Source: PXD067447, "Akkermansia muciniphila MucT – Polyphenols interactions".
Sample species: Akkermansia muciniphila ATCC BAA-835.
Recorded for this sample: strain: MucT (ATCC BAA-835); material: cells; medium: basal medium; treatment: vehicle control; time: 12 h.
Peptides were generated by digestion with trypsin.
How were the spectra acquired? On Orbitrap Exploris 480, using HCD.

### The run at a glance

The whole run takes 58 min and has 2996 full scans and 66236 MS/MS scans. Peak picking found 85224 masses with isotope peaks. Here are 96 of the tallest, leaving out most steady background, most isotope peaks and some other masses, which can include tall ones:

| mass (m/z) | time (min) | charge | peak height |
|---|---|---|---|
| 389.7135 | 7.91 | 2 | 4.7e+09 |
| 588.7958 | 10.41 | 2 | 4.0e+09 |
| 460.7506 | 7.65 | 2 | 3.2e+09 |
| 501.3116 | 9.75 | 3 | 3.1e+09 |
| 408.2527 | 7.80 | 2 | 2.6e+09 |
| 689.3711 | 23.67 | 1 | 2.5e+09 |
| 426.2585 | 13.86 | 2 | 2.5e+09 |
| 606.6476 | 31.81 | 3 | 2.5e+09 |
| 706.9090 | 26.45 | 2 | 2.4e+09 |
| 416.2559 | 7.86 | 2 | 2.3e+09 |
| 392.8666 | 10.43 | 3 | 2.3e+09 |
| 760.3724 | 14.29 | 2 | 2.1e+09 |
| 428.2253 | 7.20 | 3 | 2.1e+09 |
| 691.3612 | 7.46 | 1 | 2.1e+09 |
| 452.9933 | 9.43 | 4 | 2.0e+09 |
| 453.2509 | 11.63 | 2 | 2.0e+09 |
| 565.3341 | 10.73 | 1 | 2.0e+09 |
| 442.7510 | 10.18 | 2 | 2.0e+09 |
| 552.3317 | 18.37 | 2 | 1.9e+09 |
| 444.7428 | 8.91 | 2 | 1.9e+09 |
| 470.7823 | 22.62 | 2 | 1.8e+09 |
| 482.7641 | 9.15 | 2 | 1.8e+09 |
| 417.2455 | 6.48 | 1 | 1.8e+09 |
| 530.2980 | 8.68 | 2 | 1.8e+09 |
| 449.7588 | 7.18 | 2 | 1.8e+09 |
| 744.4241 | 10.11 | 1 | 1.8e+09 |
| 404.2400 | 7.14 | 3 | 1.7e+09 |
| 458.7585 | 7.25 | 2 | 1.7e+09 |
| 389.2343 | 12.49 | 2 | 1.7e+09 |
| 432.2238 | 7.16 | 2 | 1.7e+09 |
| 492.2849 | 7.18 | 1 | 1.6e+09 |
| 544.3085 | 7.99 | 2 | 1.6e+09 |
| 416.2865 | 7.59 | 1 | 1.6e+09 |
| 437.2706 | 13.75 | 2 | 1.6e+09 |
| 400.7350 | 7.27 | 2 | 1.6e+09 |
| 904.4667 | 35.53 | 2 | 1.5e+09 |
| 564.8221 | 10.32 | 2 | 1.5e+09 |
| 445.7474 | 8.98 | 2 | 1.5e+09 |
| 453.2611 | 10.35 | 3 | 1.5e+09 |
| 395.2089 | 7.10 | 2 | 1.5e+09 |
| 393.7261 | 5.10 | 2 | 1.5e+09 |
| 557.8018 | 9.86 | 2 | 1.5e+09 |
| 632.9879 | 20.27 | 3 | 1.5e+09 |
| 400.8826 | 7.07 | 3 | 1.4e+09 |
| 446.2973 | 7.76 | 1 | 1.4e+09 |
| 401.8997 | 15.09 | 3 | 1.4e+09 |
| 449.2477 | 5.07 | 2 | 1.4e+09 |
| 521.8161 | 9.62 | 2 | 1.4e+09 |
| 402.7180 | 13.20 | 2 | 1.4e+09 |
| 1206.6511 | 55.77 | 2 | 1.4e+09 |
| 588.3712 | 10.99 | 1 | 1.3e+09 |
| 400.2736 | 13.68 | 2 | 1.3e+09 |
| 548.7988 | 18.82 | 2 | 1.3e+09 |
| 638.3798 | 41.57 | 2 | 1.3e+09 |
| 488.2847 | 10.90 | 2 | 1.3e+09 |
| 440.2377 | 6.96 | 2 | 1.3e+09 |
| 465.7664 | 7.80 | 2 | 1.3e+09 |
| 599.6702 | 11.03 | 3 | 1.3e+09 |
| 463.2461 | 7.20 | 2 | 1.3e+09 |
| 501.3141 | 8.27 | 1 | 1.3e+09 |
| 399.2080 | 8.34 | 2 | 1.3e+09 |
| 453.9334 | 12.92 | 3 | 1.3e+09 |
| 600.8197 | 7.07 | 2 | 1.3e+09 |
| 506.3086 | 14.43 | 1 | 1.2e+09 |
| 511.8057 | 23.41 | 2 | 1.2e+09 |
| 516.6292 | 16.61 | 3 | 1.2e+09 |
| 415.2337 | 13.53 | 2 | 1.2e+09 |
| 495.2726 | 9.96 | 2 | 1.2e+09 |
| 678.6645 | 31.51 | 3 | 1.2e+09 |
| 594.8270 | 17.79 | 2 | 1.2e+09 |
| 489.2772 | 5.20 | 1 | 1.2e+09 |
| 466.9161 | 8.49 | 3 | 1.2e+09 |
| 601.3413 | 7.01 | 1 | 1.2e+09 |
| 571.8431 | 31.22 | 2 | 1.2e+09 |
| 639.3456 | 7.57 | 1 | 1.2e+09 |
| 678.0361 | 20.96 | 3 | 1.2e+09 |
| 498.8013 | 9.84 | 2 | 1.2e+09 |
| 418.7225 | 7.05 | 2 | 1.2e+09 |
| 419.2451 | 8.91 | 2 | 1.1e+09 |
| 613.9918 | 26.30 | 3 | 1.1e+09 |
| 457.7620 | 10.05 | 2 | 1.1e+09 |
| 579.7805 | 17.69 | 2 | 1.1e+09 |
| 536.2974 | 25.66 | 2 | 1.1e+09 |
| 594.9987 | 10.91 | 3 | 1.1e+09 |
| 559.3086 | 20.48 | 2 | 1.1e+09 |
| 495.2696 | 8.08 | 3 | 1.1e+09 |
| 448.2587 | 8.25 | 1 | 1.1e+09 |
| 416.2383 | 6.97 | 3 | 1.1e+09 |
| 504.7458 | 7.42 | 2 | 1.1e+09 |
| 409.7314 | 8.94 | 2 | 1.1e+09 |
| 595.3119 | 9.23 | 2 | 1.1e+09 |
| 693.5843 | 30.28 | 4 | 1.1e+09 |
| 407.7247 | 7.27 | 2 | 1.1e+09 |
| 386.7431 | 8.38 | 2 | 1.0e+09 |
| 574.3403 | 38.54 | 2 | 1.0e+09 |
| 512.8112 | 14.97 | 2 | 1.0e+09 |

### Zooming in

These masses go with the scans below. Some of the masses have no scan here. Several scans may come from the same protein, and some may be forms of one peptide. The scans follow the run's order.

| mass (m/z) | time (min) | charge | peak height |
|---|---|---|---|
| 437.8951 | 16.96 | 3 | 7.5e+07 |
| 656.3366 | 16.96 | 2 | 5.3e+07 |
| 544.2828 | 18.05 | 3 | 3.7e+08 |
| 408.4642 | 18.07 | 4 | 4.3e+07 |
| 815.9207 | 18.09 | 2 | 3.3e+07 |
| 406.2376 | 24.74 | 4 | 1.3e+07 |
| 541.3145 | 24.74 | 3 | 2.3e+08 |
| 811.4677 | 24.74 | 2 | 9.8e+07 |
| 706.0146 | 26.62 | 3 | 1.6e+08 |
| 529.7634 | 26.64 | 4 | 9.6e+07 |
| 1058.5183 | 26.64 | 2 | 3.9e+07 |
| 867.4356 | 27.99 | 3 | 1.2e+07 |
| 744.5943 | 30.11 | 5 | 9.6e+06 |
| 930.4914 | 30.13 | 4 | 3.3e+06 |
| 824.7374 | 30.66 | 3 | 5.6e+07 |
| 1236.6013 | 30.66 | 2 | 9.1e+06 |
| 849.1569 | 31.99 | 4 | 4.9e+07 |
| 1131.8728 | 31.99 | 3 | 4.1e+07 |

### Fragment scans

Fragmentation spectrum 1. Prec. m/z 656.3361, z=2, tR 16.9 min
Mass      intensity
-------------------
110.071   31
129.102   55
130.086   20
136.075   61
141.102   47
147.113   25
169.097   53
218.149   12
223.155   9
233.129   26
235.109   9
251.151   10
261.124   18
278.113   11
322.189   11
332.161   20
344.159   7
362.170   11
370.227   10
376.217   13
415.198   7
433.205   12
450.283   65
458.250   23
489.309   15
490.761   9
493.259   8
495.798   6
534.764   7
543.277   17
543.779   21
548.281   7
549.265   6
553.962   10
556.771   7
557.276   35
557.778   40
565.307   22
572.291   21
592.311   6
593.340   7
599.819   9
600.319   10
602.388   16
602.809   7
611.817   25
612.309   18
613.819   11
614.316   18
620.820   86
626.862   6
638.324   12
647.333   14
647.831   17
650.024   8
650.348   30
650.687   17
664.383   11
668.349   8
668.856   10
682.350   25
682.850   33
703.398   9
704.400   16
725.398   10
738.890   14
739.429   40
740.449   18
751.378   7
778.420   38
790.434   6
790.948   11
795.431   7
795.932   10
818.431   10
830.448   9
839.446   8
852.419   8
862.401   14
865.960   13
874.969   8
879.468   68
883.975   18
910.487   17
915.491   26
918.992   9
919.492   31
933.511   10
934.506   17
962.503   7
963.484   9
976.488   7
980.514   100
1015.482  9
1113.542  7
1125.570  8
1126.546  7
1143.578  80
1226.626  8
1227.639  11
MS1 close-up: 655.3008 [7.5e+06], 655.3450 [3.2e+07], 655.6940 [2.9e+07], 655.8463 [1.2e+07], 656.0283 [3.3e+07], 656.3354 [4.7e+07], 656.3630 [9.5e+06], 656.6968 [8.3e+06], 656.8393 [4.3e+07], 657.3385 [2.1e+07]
Annotation: 147.11 (y_1 +K), 450.28 (y_3 +FR), 565.31 (y_4 +D), 664.38 (y_5 +V), 778.42 (y_6 +N), 879.47 (y_7 +T), 980.51 (y_8 +T), 490.76 (y_8++), 1143.58 (y_9 +Y), 572.29 (y_9++), 620.82 (y_10++ +P), 169.10 (b_2 +AP), 332.16 (b_3 +Y), 433.21 (b_4 +T), 862.40 (b_8), 129.10 (y_1-H2O), 130.09 (y_1-NH3), 548.28 (y_4-NH3), 962.50 (y_8-H2O), 963.48 (y_8-NH3), 1125.57 (y_9-H2O), 1126.55 (y_9-NH3), 611.82 (y_10-H2O++), 612.31 (y_10-NH3++), 415.20 (b_4-H2O), 141.10 (a_2), 647.33 (parent-H2O++), 647.83 (parent-NH3++), 233.13 (internal PY-CO), 261.12 (internal PY), 344.16 (internal PYT-H2O), 362.17 (internal PYT), 136.08 (imm(Y))
Peptide call: APYTTNVDFRK (99%)
From: Succinate CoA transferase (Amuc_0206, B2UMA1)
Another precursor seems to contribute: KAADGRDVYHIHIISAAK [z=3] - 218.15 (y_2), 376.22 (y_4), 602.39 (y_6), 976.49 (b_9), 1113.54 (b_10), 1226.63 (b_11)

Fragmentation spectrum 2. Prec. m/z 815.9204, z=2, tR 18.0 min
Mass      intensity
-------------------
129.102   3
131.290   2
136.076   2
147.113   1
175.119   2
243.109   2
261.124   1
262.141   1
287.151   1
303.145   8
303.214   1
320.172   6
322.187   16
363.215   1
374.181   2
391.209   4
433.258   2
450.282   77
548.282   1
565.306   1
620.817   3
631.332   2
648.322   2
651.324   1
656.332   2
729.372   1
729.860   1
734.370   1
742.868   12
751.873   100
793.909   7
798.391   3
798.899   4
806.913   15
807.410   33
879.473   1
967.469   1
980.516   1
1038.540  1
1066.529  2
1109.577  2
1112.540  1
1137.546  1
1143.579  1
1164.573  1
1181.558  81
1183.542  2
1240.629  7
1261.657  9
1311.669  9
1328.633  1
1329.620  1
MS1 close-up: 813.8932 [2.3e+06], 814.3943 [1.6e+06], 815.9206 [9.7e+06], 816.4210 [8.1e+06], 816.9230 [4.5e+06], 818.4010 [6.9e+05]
Relative to scan 1, the neutral mass is about 319.17 Da heavier. Recurring here: that scan's y_1, y_3, y_4, y_7, y_8, y_9 and y_10++. Moved by the same mass: that scan's b_3 to 651.32 (b_5 here), b_8 to 1181.56 (b_10 here).
Annotation: 147.11 (y_1 +K), 303.21 (y_2 +R), 450.28 (y_3 +F), 565.31 (y_4 +D), 879.47 (y_7 +TNV), 980.52 (y_8 +T), 1143.58 (y_9 +Y), 1240.63 (y_10 +P), 620.82 (y_10++), 1311.67 (y_11 +A), 656.33 (y_11++), 320.17 (b_2 +YR), 391.21 (b_3 +A), 651.32 (b_5 +PY), 967.47 (b_8 +TTN), 1066.53 (b_9 +V), 1181.56 (b_10 +D), 1328.63 (b_11 +F), 742.87 (b_12++ +R), 129.10 (y_1-H2O), 433.26 (y_3-NH3), 548.28 (y_4-NH3), 303.15 (b_2-NH3), 374.18 (b_3-NH3), 363.22 (a_3), 1038.54 (a_9), 806.91 (parent-H2O++), 807.41 (parent-NH3++), 261.12 (internal PY), 136.08 (imm(Y))
Peptide call: YRAPYTTNVDFRK (99%)
From: Succinate CoA transferase (Amuc_0206, B2UMA1)

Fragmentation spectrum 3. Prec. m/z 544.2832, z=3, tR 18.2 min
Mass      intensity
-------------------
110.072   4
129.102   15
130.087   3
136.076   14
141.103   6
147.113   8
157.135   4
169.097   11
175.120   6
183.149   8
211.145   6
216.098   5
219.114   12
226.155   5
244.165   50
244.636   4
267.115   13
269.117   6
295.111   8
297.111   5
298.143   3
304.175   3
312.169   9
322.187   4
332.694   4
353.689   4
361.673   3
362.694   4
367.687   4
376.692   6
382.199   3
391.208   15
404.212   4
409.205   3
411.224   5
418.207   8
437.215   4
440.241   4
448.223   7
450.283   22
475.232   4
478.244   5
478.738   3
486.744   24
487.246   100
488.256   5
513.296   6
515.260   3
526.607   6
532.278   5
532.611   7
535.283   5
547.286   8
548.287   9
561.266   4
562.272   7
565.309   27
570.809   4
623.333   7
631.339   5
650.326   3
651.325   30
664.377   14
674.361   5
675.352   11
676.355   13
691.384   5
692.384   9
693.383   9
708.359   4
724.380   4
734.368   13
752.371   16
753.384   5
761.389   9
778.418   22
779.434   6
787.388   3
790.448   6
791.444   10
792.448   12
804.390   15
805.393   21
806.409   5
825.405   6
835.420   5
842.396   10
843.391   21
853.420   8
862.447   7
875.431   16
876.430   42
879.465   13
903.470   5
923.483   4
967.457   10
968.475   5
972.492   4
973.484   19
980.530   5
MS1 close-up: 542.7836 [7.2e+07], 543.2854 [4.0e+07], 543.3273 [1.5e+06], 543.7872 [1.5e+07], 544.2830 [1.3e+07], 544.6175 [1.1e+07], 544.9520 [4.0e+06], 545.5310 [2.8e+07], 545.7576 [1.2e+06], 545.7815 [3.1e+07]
Same neutral mass as scan 2, at another charge and at about the same time. Shared peaks include scan 2's b_3, b_5, b_8, y_1, y_3, y_4, y_7 and y_8.
Annotation: 147.11 (y_1 +K), 450.28 (y_3 +FR), 565.31 (y_4 +D), 664.38 (y_5 +V), 332.69 (y_5++), 778.42 (y_6 +N), 879.47 (y_7 +T), 440.24 (y_7++), 980.53 (y_8 +T), 391.21 (b_3 +YRA), 488.26 (b_4 +P), 244.64 (b_4++), 651.33 (b_5 +Y), 752.37 (b_6 +T), 376.69 (b_6++), 853.42 (b_7 +T), 967.46 (b_8 +N), 129.10 (y_1-H2O), 130.09 (y_1-NH3), 548.29 (y_4-NH3), 761.39 (y_6-NH3), 862.45 (y_7-NH3), 734.37 (b_6-H2O), 367.69 (b_6-H2O++), 835.42 (b_7-H2O), 418.21 (b_7-H2O++), 475.23 (b_8-H2O++), 623.33 (a_5), 724.38 (a_6), 136.08 (imm(Y))
Peptide call: YRAPYTTNVDFRK (99%)
From: Succinate CoA transferase (Amuc_0206, B2UMA1)

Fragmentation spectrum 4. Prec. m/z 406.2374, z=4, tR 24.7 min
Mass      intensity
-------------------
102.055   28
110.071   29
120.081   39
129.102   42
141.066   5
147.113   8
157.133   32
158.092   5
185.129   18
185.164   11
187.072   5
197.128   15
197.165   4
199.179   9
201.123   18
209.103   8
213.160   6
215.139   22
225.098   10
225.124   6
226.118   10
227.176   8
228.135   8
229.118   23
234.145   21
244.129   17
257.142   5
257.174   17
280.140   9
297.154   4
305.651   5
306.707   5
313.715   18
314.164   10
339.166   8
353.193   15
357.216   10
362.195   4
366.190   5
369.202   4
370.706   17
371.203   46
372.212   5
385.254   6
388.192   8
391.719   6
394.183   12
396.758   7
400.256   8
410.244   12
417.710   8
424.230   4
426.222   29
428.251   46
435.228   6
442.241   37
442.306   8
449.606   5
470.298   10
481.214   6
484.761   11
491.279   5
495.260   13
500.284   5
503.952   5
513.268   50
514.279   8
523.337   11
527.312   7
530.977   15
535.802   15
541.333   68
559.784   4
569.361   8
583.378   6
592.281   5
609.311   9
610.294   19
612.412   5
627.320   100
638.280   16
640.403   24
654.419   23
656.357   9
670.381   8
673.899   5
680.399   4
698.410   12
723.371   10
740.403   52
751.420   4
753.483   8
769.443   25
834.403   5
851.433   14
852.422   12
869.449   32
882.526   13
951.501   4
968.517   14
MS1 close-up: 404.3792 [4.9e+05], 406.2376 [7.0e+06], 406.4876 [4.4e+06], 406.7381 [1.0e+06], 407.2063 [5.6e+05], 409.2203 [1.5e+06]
Annotation: 147.11 (y_1 +K), 234.15 (y_2 +S), 371.20 (y_3 +H), 442.24 (y_4 +A), 257.14 (y_5++ +A), 627.32 (y_6 +N), 314.16 (y_6++), 740.40 (y_7 +L), 370.71 (y_7++), 869.45 (y_8 +E), 435.23 (y_8++), 968.52 (y_9 +V), 484.76 (y_9++), 185.13 (b_2 +LA), 428.25 (b_4 +DK), 541.33 (b_5 +I), 654.42 (b_6 +I), 753.48 (b_7 +V), 882.53 (b_8 +E), 129.10 (y_1-H2O), 353.19 (y_3-H2O), 424.23 (y_4-H2O), 495.26 (y_5-H2O), 609.31 (y_6-H2O), 610.29 (y_6-NH3), 305.65 (y_6-NH3++), 723.37 (y_7-NH3), 362.20 (y_7-NH3++), 851.43 (y_8-H2O), 852.42 (y_8-NH3), 426.22 (y_8-H2O++), 951.50 (y_9-NH3), 410.24 (b_4-H2O), 157.13 (a_2), 400.26 (a_4), 185.16 (internal IV-CO), 187.07 (internal AD), 199.18 (internal II-CO), 201.12 (internal VE-CO), 209.10 (internal AH), 213.16 (internal IV), 225.10 (internal HS), 227.18 (internal II), 228.14 (internal LN), 229.12 (internal VE), 244.13 (internal DK), 280.14 (internal AAH), 357.22 (internal DKI), 394.18 (internal NAAH), 470.30 (internal DKII), 102.06 (imm(E)), 110.07 (imm(H))
Peptide call: LADKIIVELNAAHSK (99%)
From: Succinate CoA transferase (Amuc_0206, B2UMA1)

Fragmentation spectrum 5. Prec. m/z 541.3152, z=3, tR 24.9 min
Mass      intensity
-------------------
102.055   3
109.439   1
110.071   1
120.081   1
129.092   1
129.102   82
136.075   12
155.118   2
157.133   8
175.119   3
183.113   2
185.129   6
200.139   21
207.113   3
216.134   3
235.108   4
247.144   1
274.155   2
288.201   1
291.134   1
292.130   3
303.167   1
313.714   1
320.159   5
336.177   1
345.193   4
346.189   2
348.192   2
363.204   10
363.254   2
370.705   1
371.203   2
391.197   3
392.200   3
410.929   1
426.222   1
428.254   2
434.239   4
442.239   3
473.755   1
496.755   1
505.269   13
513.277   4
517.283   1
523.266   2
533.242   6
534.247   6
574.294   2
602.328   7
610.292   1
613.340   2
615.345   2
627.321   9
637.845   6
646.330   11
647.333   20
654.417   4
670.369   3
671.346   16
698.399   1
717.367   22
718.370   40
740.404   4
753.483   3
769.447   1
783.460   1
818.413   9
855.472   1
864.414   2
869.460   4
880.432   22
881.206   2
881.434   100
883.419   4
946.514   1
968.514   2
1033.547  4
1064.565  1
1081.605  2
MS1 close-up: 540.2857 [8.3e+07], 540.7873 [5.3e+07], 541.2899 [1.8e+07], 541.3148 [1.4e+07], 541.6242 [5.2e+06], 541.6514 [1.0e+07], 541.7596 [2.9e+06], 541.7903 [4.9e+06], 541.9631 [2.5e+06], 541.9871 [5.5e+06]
The same neutral mass as scan 4, in a different charge state and at about the same time. The peaks in common include scan 4's b_6, b_7, y_3, y_4, y_6, y_7, y_7++ and y_9.
Annotation: 371.20 (y_3 +HSK), 442.24 (y_4 +A), 513.28 (y_5 +A), 627.32 (y_6 +N), 740.40 (y_7 +L), 370.71 (y_7++), 968.51 (y_9 +VE), 1081.61 (y_10 +I), 185.13 (b_2 +LA), 428.25 (b_4 +DK), 654.42 (b_6 +II), 753.48 (b_7 +V), 129.10 (y_1-H2O), 216.13 (y_2-H2O), 610.29 (y_6-NH3), 426.22 (y_8-H2O++), 1064.57 (y_10-NH3), 157.13 (a_2), 102.06 (imm(E)), 110.07 (imm(H))
Peptide call: LADKIIVELNAAHSK (90%)
From: Succinate CoA transferase (Amuc_0206, B2UMA1)
Another precursor seems to contribute: ALYAGISKFPAEQAR [z=3] - 175.12 (y_1), 348.19 (b_3), 574.29 (y_5), 671.35 (y_6), 818.41 (y_7), 946.51 (y_8), 1033.55 (y_9)

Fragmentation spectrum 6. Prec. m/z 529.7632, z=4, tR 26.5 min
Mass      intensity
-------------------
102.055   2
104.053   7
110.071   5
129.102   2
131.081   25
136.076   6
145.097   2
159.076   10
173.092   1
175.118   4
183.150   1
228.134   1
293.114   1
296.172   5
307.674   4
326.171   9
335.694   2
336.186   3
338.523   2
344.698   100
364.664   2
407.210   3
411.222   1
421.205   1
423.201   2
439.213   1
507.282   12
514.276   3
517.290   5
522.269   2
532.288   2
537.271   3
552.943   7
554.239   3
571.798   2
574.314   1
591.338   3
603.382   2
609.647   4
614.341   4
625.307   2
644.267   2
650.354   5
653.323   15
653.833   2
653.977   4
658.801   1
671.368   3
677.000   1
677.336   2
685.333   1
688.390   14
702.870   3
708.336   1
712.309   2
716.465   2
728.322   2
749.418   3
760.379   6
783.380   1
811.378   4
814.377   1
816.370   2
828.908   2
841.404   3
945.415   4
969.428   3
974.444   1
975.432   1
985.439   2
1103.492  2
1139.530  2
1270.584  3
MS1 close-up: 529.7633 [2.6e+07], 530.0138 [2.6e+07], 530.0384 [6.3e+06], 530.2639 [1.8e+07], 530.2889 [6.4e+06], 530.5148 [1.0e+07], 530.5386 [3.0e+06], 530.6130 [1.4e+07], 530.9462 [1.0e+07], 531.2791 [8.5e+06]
Annotation: 175.12 (y_1 +R), 591.34 (y_4 +PYR), 296.17 (y_4++), 688.39 (y_5 +P), 344.70 (y_5++), 507.28 (y_8++ +PLD), 338.52 (y_8+++), 571.80 (y_9++ +E), 653.32 (y_10++ +Y), 702.87 (y_11++ +V), 760.38 (y_12++ +D), 828.91 (y_13++ +H), 552.94 (y_13+++), 609.65 (y_15+++ +GL), 677.00 (y_17+++ +AM), 159.08 (b_2 +SA), 712.31 (b_7), 811.38 (b_8 +V), 974.44 (b_9 +Y), 1103.49 (b_10 +E), 574.31 (y_4-NH3), 671.37 (y_5-NH3), 336.19 (y_5-NH3++), 131.08 (a_2), 783.38 (a_8), 293.11 (internal YE), 326.17 (internal PLD), 423.20 (internal GLHD), 439.21 (internal MGLH), 514.28 (internal PPYR), 102.06 (imm(E)), 104.05 (imm(M)), 110.07 (imm(H)), 136.08 (imm(Y)), 677.34 (y_17+++ 13C)
Peptide call: SAMGLHDVYEPLDPPYRR (99%)
From: Succinate CoA transferase (Amuc_0206, B2UMA1)
Another precursor seems to contribute: MKHMEAIVLSMTAK [z=3] - 537.27 (y_5), 650.35 (y_6), 728.32 (b_6), 841.40 (b_7)

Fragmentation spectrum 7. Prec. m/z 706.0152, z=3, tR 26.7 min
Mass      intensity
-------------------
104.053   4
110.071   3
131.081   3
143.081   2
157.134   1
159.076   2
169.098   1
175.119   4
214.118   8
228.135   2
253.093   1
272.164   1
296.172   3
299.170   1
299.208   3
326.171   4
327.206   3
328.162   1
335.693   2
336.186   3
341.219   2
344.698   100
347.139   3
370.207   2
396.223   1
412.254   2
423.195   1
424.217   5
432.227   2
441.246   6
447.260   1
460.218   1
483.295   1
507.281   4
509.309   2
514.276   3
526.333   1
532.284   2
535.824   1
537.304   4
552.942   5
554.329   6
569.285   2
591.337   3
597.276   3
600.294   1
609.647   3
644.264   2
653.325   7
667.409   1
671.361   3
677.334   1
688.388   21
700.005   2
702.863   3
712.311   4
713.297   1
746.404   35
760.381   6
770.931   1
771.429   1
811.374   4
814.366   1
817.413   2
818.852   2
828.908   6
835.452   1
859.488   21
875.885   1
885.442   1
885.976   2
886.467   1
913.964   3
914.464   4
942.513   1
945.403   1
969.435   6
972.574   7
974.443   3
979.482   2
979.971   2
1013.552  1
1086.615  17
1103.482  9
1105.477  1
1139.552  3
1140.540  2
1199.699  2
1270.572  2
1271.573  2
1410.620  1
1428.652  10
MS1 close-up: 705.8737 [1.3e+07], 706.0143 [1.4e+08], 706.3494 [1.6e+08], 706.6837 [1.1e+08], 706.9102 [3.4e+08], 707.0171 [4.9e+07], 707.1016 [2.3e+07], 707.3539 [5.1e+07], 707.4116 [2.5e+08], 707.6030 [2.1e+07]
Same neutral mass as scan 6, in a different charge state and at about the same time. Shared peaks include that scan's y_5, y_5++, y_8++, y_10++, y_11++, y_12++, y_13++ and y_15+++.
Annotation: 175.12 (y_1 +R), 591.34 (y_4 +PYR), 296.17 (y_4++), 688.39 (y_5 +P), 344.70 (y_5++), 1013.55 (y_8 +PLD), 507.28 (y_8++), 653.33 (y_10++ +YE), 702.86 (y_11++ +V), 760.38 (y_12++ +D), 828.91 (y_13++ +H), 885.44 (y_14++ +L), 913.96 (y_15++ +G), 609.65 (y_15+++), 979.48 (y_16++ +M), 159.08 (b_2 +SA), 347.14 (b_4 +MG), 460.22 (b_5 +L), 597.28 (b_6 +H), 712.31 (b_7 +D), 811.37 (b_8 +V), 974.44 (b_9 +Y), 1103.48 (b_10 +E), 1428.65 (b_13 +PLD), 671.36 (y_5-NH3), 336.19 (y_5-NH3++), 1410.62 (b_13-H2O), 131.08 (a_2), 432.23 (a_5), 569.29 (a_6), 700.01 (parent-H2O+++), 253.09 (internal HD), 326.17 (internal PLD), 423.20 (internal GLHD), 514.28 (internal PPYR), 104.05 (imm(M)), 110.07 (imm(H)), 914.46 (y_15++ 13C)
Peptide call: SAMGLHDVYEPLDPPYRR (99%)
From: Succinate CoA transferase (Amuc_0206, B2UMA1)
Another precursor seems to contribute: AAAINIIPTTTGAAK [z=2] - 143.08 (b_2), 214.12 (b_3), 441.25 (b_5), 554.33 (b_6), 667.41 (b_7), 746.40 (y_8), 859.49 (y_9), 972.57 (y_10), 1086.62 (y_11), 1199.70 (y_12)

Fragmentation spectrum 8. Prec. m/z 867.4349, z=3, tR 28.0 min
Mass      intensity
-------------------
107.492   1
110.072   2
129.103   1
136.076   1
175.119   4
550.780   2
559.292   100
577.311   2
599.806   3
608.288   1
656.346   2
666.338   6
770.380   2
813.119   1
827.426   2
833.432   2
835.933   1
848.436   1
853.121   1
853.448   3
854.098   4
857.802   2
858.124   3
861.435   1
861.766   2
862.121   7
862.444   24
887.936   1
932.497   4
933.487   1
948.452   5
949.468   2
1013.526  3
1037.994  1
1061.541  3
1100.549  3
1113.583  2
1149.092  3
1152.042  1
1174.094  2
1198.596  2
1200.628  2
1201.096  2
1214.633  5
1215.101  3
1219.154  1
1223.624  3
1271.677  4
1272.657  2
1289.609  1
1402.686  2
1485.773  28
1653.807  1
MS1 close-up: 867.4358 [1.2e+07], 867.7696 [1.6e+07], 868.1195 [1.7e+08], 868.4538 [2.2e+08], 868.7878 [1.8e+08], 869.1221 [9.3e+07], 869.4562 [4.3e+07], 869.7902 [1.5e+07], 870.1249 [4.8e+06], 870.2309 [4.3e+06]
Annotation: 175.12 (y_1 +R), 861.44 (y_7), 948.45 (y_8 +S), 1061.54 (y_9 +L), 1198.60 (y_10 +H), 599.81 (y_10++), 656.35 (y_11++ +I), 887.94 (y_15++), 1201.10 (y_21++), 1289.61 (b_12), 1402.69 (b_13 +I), 770.38 (b_14++ +H), 861.77 (parent-NH3+++), 110.07 (imm(H)), 136.08 (imm(Y))
Peptide call: KAVNNGEIAYNDIHLSQMAQEVR (90%)
From: Succinate CoA transferase (Amuc_0206, B2UMA1)
Another precursor seems to contribute: RVGGATYQVPLEVDPARSESLAMR [z=3] - 577.31 (y_5), 833.43 (b_8), 932.50 (b_9), 1271.68 (b_12), 1485.77 (b_14)

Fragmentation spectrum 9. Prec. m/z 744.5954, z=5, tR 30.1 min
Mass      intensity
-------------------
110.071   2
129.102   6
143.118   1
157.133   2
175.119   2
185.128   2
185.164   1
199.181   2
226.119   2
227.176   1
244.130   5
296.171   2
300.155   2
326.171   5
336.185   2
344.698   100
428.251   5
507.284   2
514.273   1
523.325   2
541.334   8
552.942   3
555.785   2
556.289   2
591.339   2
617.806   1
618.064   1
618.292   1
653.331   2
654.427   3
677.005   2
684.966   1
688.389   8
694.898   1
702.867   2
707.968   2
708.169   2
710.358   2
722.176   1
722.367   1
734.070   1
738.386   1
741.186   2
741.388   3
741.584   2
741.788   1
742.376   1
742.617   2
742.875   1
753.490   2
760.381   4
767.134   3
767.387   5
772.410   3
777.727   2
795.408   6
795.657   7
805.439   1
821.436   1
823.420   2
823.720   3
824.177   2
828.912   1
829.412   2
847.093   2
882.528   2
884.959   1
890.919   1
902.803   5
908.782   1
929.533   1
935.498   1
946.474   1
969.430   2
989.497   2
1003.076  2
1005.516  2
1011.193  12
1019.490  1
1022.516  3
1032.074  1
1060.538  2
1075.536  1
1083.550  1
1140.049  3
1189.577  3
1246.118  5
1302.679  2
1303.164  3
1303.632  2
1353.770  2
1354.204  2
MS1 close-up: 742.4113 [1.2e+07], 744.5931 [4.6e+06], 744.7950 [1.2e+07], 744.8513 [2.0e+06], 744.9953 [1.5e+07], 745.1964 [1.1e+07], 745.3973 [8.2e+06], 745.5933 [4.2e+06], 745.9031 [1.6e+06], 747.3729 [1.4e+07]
Against scan 7, this peptide measures about 1602.92 Da heavier. Shared peaks include that scan's y_4++, y_5, y_5++, y_8++, y_10++, y_11++, y_12++ and y_13++.
Annotation: 175.12 (y_1 +R), 591.34 (y_4 +PYR), 296.17 (y_4++), 688.39 (y_5 +P), 344.70 (y_5++), 507.28 (y_8++ +PLD), 653.33 (y_10++ +YE), 702.87 (y_11++ +V), 760.38 (y_12++ +D), 828.91 (y_13++ +H), 552.94 (y_13+++), 677.01 (y_17+++), 777.73 (y_20+++ +SKS), 823.42 (y_21+++ +H), 847.09 (y_22+++ +A), 908.78 (y_24+++ +NA), 946.47 (y_25+++ +L), 989.50 (y_26+++ +E), 1022.52 (y_27+++ +V), 185.13 (b_2 +LA), 300.16 (b_3 +D), 428.25 (b_4 +K), 541.33 (b_5 +I), 654.43 (b_6 +I), 753.49 (b_7 +V), 882.53 (b_8 +E), 694.90 (b_13++), 1032.07 (b_20++), 734.07 (b_21+++ +H), 772.41 (b_22+++ +D), 805.44 (b_23+++ +V), 902.80 (b_25+++ +YE), 1011.19 (b_28+++ +PLD), 336.19 (y_5-NH3++), 523.33 (b_5-H2O), 157.13 (a_2), 741.19 (parent-NH3^5), 199.18 (internal II-CO), 227.18 (internal II), 244.13 (internal DK), 326.17 (internal PLD), 110.07 (imm(H)), 741.39 (parent-NH3^5 13C), 741.58 (parent-NH3^5 13C2), 741.79 (parent-NH3^5 13C3), 829.41 (y_13++ 13C)
Peptide call: LADKIIVELNAAHSKSAMGLHDVYEPLDPPYRR (99%)
From: Succinate CoA transferase (Amuc_0206, B2UMA1)

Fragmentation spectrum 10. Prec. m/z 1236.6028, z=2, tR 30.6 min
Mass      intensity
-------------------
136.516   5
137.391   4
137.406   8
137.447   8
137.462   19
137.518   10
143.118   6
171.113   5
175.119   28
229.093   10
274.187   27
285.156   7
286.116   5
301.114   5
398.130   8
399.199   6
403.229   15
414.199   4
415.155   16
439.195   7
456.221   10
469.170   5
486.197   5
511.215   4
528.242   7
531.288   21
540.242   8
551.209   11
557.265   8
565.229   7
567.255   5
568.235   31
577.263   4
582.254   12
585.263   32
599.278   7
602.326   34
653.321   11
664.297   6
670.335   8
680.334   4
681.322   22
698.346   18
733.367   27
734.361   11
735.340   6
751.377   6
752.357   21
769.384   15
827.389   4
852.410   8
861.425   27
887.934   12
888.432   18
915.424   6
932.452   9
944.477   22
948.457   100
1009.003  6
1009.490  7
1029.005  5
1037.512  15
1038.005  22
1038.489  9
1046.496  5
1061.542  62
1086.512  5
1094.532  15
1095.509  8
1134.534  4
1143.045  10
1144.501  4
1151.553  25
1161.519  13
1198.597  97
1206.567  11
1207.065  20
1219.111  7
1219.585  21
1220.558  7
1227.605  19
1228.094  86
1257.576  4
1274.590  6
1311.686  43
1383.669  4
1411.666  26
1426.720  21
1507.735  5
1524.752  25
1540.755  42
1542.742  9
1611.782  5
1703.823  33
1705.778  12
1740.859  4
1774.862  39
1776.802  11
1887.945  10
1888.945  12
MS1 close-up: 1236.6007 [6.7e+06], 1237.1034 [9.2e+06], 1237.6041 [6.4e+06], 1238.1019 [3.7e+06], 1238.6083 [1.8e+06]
Compared with scan 8, this peptide measures about 128.09 Da lighter. Recurring here: that scan's y_1, y_7, y_8, y_9, y_10 and y_15++. Shifted by that mass: that scan's b_12 to 1161.52 (b_11 here), b_13 to 1274.59 (b_12 here).
Annotation: 175.12 (y_1 +R), 274.19 (y_2 +V), 403.23 (y_3 +E), 531.29 (y_4 +Q), 602.33 (y_5 +A), 733.37 (y_6 +M), 861.43 (y_7 +Q), 948.46 (y_8 +S), 1061.54 (y_9 +L), 1198.60 (y_10 +H), 1311.69 (y_11 +I), 1426.72 (y_12 +D), 1540.76 (y_13 +N), 1703.82 (y_14 +Y), 852.41 (y_14++), 1774.86 (y_15 +A), 887.93 (y_15++), 1887.95 (y_16 +I), 944.48 (y_16++), 1009.00 (y_17++ +E), 1037.51 (y_18++ +G), 1094.53 (y_19++ +N), 1151.55 (y_20++ +N), 171.11 (b_2 +AV), 285.16 (b_3 +N), 399.20 (b_4 +N), 456.22 (b_5 +G), 585.26 (b_6 +E), 698.35 (b_7 +I), 769.38 (b_8 +A), 932.45 (b_9 +Y), 1046.50 (b_10 +N), 1161.52 (b_11 +D), 1274.59 (b_12 +I), 1411.67 (b_13 +H), 1524.75 (b_14 +L), 1611.78 (b_15 +S), 1029.01 (y_18-NH3++), 1143.05 (y_20-NH3++), 439.20 (b_5-NH3), 567.26 (b_6-H2O), 568.24 (b_6-NH3), 680.33 (b_7-H2O), 681.32 (b_7-NH3), 751.38 (b_8-H2O), 752.36 (b_8-NH3), 915.42 (b_9-NH3), 1144.50 (b_11-NH3), 1257.58 (b_12-NH3), 1507.74 (b_14-NH3), 143.12 (a_2), 557.27 (a_6), 1383.67 (a_13), 1227.61 (parent-H2O++), 1228.09 (parent-NH3++), 229.09 (internal NN), 286.12 (internal NNG), 301.11 (internal NGE), 414.20 (internal NGEI), 415.16 (internal NNGE), 888.43 (y_15++ 13C), 1038.01 (y_18++ 13C), 1888.95 (y_16 13C)
Peptide call: AVNNGEIAYNDIHLSQMAQEVR (99%)
From: Succinate CoA transferase (Amuc_0206, B2UMA1)

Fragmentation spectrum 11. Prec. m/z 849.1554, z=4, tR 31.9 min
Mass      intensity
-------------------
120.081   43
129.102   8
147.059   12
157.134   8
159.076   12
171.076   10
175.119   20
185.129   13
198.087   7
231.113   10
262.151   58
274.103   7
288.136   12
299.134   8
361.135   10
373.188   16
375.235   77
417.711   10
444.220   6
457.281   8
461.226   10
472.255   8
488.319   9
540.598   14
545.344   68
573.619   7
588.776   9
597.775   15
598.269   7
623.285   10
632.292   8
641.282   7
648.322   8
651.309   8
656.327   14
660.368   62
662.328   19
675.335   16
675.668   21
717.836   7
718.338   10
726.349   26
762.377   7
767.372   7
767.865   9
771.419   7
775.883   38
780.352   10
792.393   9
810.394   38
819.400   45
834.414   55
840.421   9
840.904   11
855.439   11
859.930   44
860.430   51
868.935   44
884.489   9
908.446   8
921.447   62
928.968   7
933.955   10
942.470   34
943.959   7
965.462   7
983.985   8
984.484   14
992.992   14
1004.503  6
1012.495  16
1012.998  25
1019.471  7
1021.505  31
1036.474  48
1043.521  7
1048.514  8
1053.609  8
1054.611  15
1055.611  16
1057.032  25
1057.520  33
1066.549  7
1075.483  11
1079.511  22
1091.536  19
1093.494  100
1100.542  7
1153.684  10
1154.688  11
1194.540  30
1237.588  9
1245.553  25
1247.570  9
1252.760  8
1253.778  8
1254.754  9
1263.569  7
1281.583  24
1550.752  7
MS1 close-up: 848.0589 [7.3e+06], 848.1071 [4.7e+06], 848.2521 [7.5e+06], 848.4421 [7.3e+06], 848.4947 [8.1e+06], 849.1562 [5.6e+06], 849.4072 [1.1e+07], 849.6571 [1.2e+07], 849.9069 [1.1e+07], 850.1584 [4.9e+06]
Annotation: 175.12 (y_1 +R), 262.15 (y_2 +S), 375.24 (y_3 +L), 488.32 (y_4 +I), 545.34 (y_5 +G), 660.37 (y_6 +D), 834.41 (y_7 +C(pam)), 417.71 (y_7++), 921.45 (y_8 +S), 461.23 (y_8++), 1036.47 (y_9 +D), 1093.49 (y_10 +G), 1194.54 (y_11 +T), 597.78 (y_11++), 1281.58 (y_12 +S), 185.13 (b_2 +IA), 651.31 (b_6), 780.35 (b_7 +E), 908.45 (b_8 +K), 965.46 (b_9 +G), 1079.51 (b_10 +N), 726.35 (b_13++ +PFQ), 1550.75 (b_14 +V), 775.88 (b_14++), 819.40 (b_15++ +S), 868.94 (b_16++ +V), 942.47 (b_17++ +F), 992.99 (b_18++ +T), 1021.51 (b_19++ +G), 1100.54 (b_21++ +AS), 1075.48 (y_10-H2O), 1263.57 (y_12-H2O), 632.29 (y_12-H2O++), 717.84 (b_13-NH3++), 767.37 (b_14-NH3++), 810.39 (b_15-H2O++), 859.93 (b_16-H2O++), 933.96 (b_17-NH3++), 983.99 (b_18-H2O++), 984.48 (b_18-NH3++), 1012.50 (b_19-H2O++), 1013.00 (b_19-NH3++), 1048.51 (b_20-NH3++), 1091.54 (b_21-H2O++), 157.13 (a_2), 159.08 (internal TG), 274.10 (internal TGD), 361.14 (internal STGD), 373.19 (internal PFQ), 472.26 (internal PFQV), 120.08 (imm(F)), 718.34 (b_13-NH3++ 13C), 860.43 (b_16-H2O++ 13C)
Peptide call: IAEAEHEKGNPFQVSVFTGASTGDSC(pam)DGILSR (90%)
From: Succinate CoA transferase (Amuc_0206, B2UMA1)

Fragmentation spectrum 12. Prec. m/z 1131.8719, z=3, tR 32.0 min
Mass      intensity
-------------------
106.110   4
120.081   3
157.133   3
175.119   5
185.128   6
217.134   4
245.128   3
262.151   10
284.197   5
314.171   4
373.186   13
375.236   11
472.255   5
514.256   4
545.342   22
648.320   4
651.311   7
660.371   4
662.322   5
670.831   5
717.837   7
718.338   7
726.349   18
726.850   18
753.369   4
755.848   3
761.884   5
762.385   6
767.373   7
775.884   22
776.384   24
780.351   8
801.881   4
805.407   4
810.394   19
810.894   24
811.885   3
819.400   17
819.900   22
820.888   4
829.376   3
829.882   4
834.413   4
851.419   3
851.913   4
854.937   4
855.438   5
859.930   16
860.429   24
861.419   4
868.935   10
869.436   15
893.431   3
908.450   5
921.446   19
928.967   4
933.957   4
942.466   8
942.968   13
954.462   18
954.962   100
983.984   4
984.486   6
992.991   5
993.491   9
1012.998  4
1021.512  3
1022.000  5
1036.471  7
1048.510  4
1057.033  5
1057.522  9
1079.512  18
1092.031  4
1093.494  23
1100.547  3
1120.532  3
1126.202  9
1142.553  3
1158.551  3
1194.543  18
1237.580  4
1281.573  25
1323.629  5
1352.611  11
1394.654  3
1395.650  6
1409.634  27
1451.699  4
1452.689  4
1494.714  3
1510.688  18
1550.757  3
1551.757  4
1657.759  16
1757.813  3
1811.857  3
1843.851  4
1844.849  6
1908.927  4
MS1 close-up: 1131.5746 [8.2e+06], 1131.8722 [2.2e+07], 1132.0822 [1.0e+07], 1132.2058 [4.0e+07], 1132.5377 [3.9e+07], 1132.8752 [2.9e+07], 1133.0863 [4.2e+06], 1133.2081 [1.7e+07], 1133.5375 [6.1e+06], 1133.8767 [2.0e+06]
The same neutral mass as scan 11, at another charge and at about the same time. Shared peaks include that scan's y_5, y_6, y_7, y_8, y_9, y_10, y_11 and y_12.
Annotation: 175.12 (y_1 +R), 262.15 (y_2 +S), 375.24 (y_3 +L), 545.34 (y_5 +GI), 660.37 (y_6 +D), 834.41 (y_7 +C(pam)), 921.45 (y_8 +S), 1036.47 (y_9 +D), 1093.49 (y_10 +G), 1194.54 (y_11 +T), 1281.57 (y_12 +S), 1352.61 (y_13 +A), 1409.63 (y_14 +G), 1510.69 (y_15 +T), 755.85 (y_15++), 1657.76 (y_16 +F), 829.38 (y_16++), 1843.85 (y_18 +SV), 185.13 (b_2 +IA), 314.17 (b_3 +E), 514.26 (b_5 +AE), 651.31 (b_6 +H), 780.35 (b_7 +E), 908.45 (b_8 +K), 1079.51 (b_10 +GN), 1323.63 (b_12 +PF), 662.32 (b_12++), 1451.70 (b_13 +Q), 726.35 (b_13++), 1550.76 (b_14 +V), 775.88 (b_14++), 819.40 (b_15++ +S), 868.94 (b_16++ +V), 942.47 (b_17++ +F), 992.99 (b_18++ +T), 1021.51 (b_19++ +G), 1057.03 (b_20++ +A), 1100.55 (b_21++ +S), 245.13 (y_2-NH3), 1158.55 (b_11-H2O), 717.84 (b_13-NH3++), 767.37 (b_14-NH3++), 810.39 (b_15-H2O++), 810.89 (b_15-NH3++), 859.93 (b_16-H2O++), 860.43 (b_16-NH3++), 933.96 (b_17-NH3++), 983.98 (b_18-H2O++), 984.49 (b_18-NH3++), 1013.00 (b_19-NH3++), 1048.51 (b_20-NH3++), 1092.03 (b_21-NH3++), 1142.55 (b_22-NH3++), 157.13 (a_2), 1126.20 (parent-NH3+++), 284.20 (internal GIL), 373.19 (internal PFQ), 472.26 (internal PFQV), 120.08 (imm(F)), 718.34 (b_13-NH3++ 13C), 726.85 (b_13++ 13C), 776.38 (b_14++ 13C), 819.90 (b_15++ 13C), 829.88 (y_16++ 13C), 869.44 (b_16++ 13C), 942.97 (b_17++ 13C), 993.49 (b_18++ 13C), 1551.76 (b_14 13C), 1844.85 (y_18 13C)
Peptide call: IAEAEHEKGNPFQVSVFTGASTGDSC(pam)DGILSR (90%)
From: Succinate CoA transferase (Amuc_0206, B2UMA1)

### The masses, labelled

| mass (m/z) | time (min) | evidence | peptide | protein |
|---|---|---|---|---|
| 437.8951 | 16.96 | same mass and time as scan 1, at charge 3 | APYTTNVDFRK | Succinate CoA transferase (B2UMA1) |
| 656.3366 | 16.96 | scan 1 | APYTTNVDFRK | Succinate CoA transferase (B2UMA1) |
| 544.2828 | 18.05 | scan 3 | YRAPYTTNVDFRK | Succinate CoA transferase (B2UMA1) |
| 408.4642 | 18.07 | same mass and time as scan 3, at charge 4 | YRAPYTTNVDFRK | Succinate CoA transferase (B2UMA1) |
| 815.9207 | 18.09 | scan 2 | YRAPYTTNVDFRK | Succinate CoA transferase (B2UMA1) |
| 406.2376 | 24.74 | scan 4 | LADKIIVELNAAHSK | Succinate CoA transferase (B2UMA1) |
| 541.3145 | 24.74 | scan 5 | LADKIIVELNAAHSK | Succinate CoA transferase (B2UMA1) |
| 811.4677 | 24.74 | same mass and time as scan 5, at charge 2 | LADKIIVELNAAHSK | Succinate CoA transferase (B2UMA1) |
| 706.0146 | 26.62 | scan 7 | SAMGLHDVYEPLDPPYRR | Succinate CoA transferase (B2UMA1) |
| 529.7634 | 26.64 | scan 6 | SAMGLHDVYEPLDPPYRR | Succinate CoA transferase (B2UMA1) |
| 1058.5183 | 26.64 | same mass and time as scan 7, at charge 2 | SAMGLHDVYEPLDPPYRR | Succinate CoA transferase (B2UMA1) |
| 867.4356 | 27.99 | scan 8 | KAVNNGEIAYNDIHLSQMAQEVR | Succinate CoA transferase (B2UMA1) |
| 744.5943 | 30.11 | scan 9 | LADKIIVELNAAHSKSAMGLHDVYEPLDPPYRR | Succinate CoA transferase (B2UMA1) |
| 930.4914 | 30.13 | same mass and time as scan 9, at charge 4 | LADKIIVELNAAHSKSAMGLHDVYEPLDPPYRR | Succinate CoA transferase (B2UMA1) |
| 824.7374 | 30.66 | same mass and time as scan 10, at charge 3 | AVNNGEIAYNDIHLSQMAQEVR | Succinate CoA transferase (B2UMA1) |
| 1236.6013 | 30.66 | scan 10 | AVNNGEIAYNDIHLSQMAQEVR | Succinate CoA transferase (B2UMA1) |
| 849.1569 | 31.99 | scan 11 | IAEAEHEKGNPFQVSVFTGASTGDSC(pam)DGILSR | Succinate CoA transferase (B2UMA1) |
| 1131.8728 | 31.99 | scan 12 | IAEAEHEKGNPFQVSVFTGASTGDSC(pam)DGILSR | Succinate CoA transferase (B2UMA1) |

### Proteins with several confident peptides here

- Scans 1, 2, 3, 4, 5, 6, 7, 8, 9, 10, 11 and 12: 8 peptides of Succinate CoA transferase (Amuc_0206, B2UMA1). These scans cover residues 42-73, 79-113 and 151-183 of its 498 residues.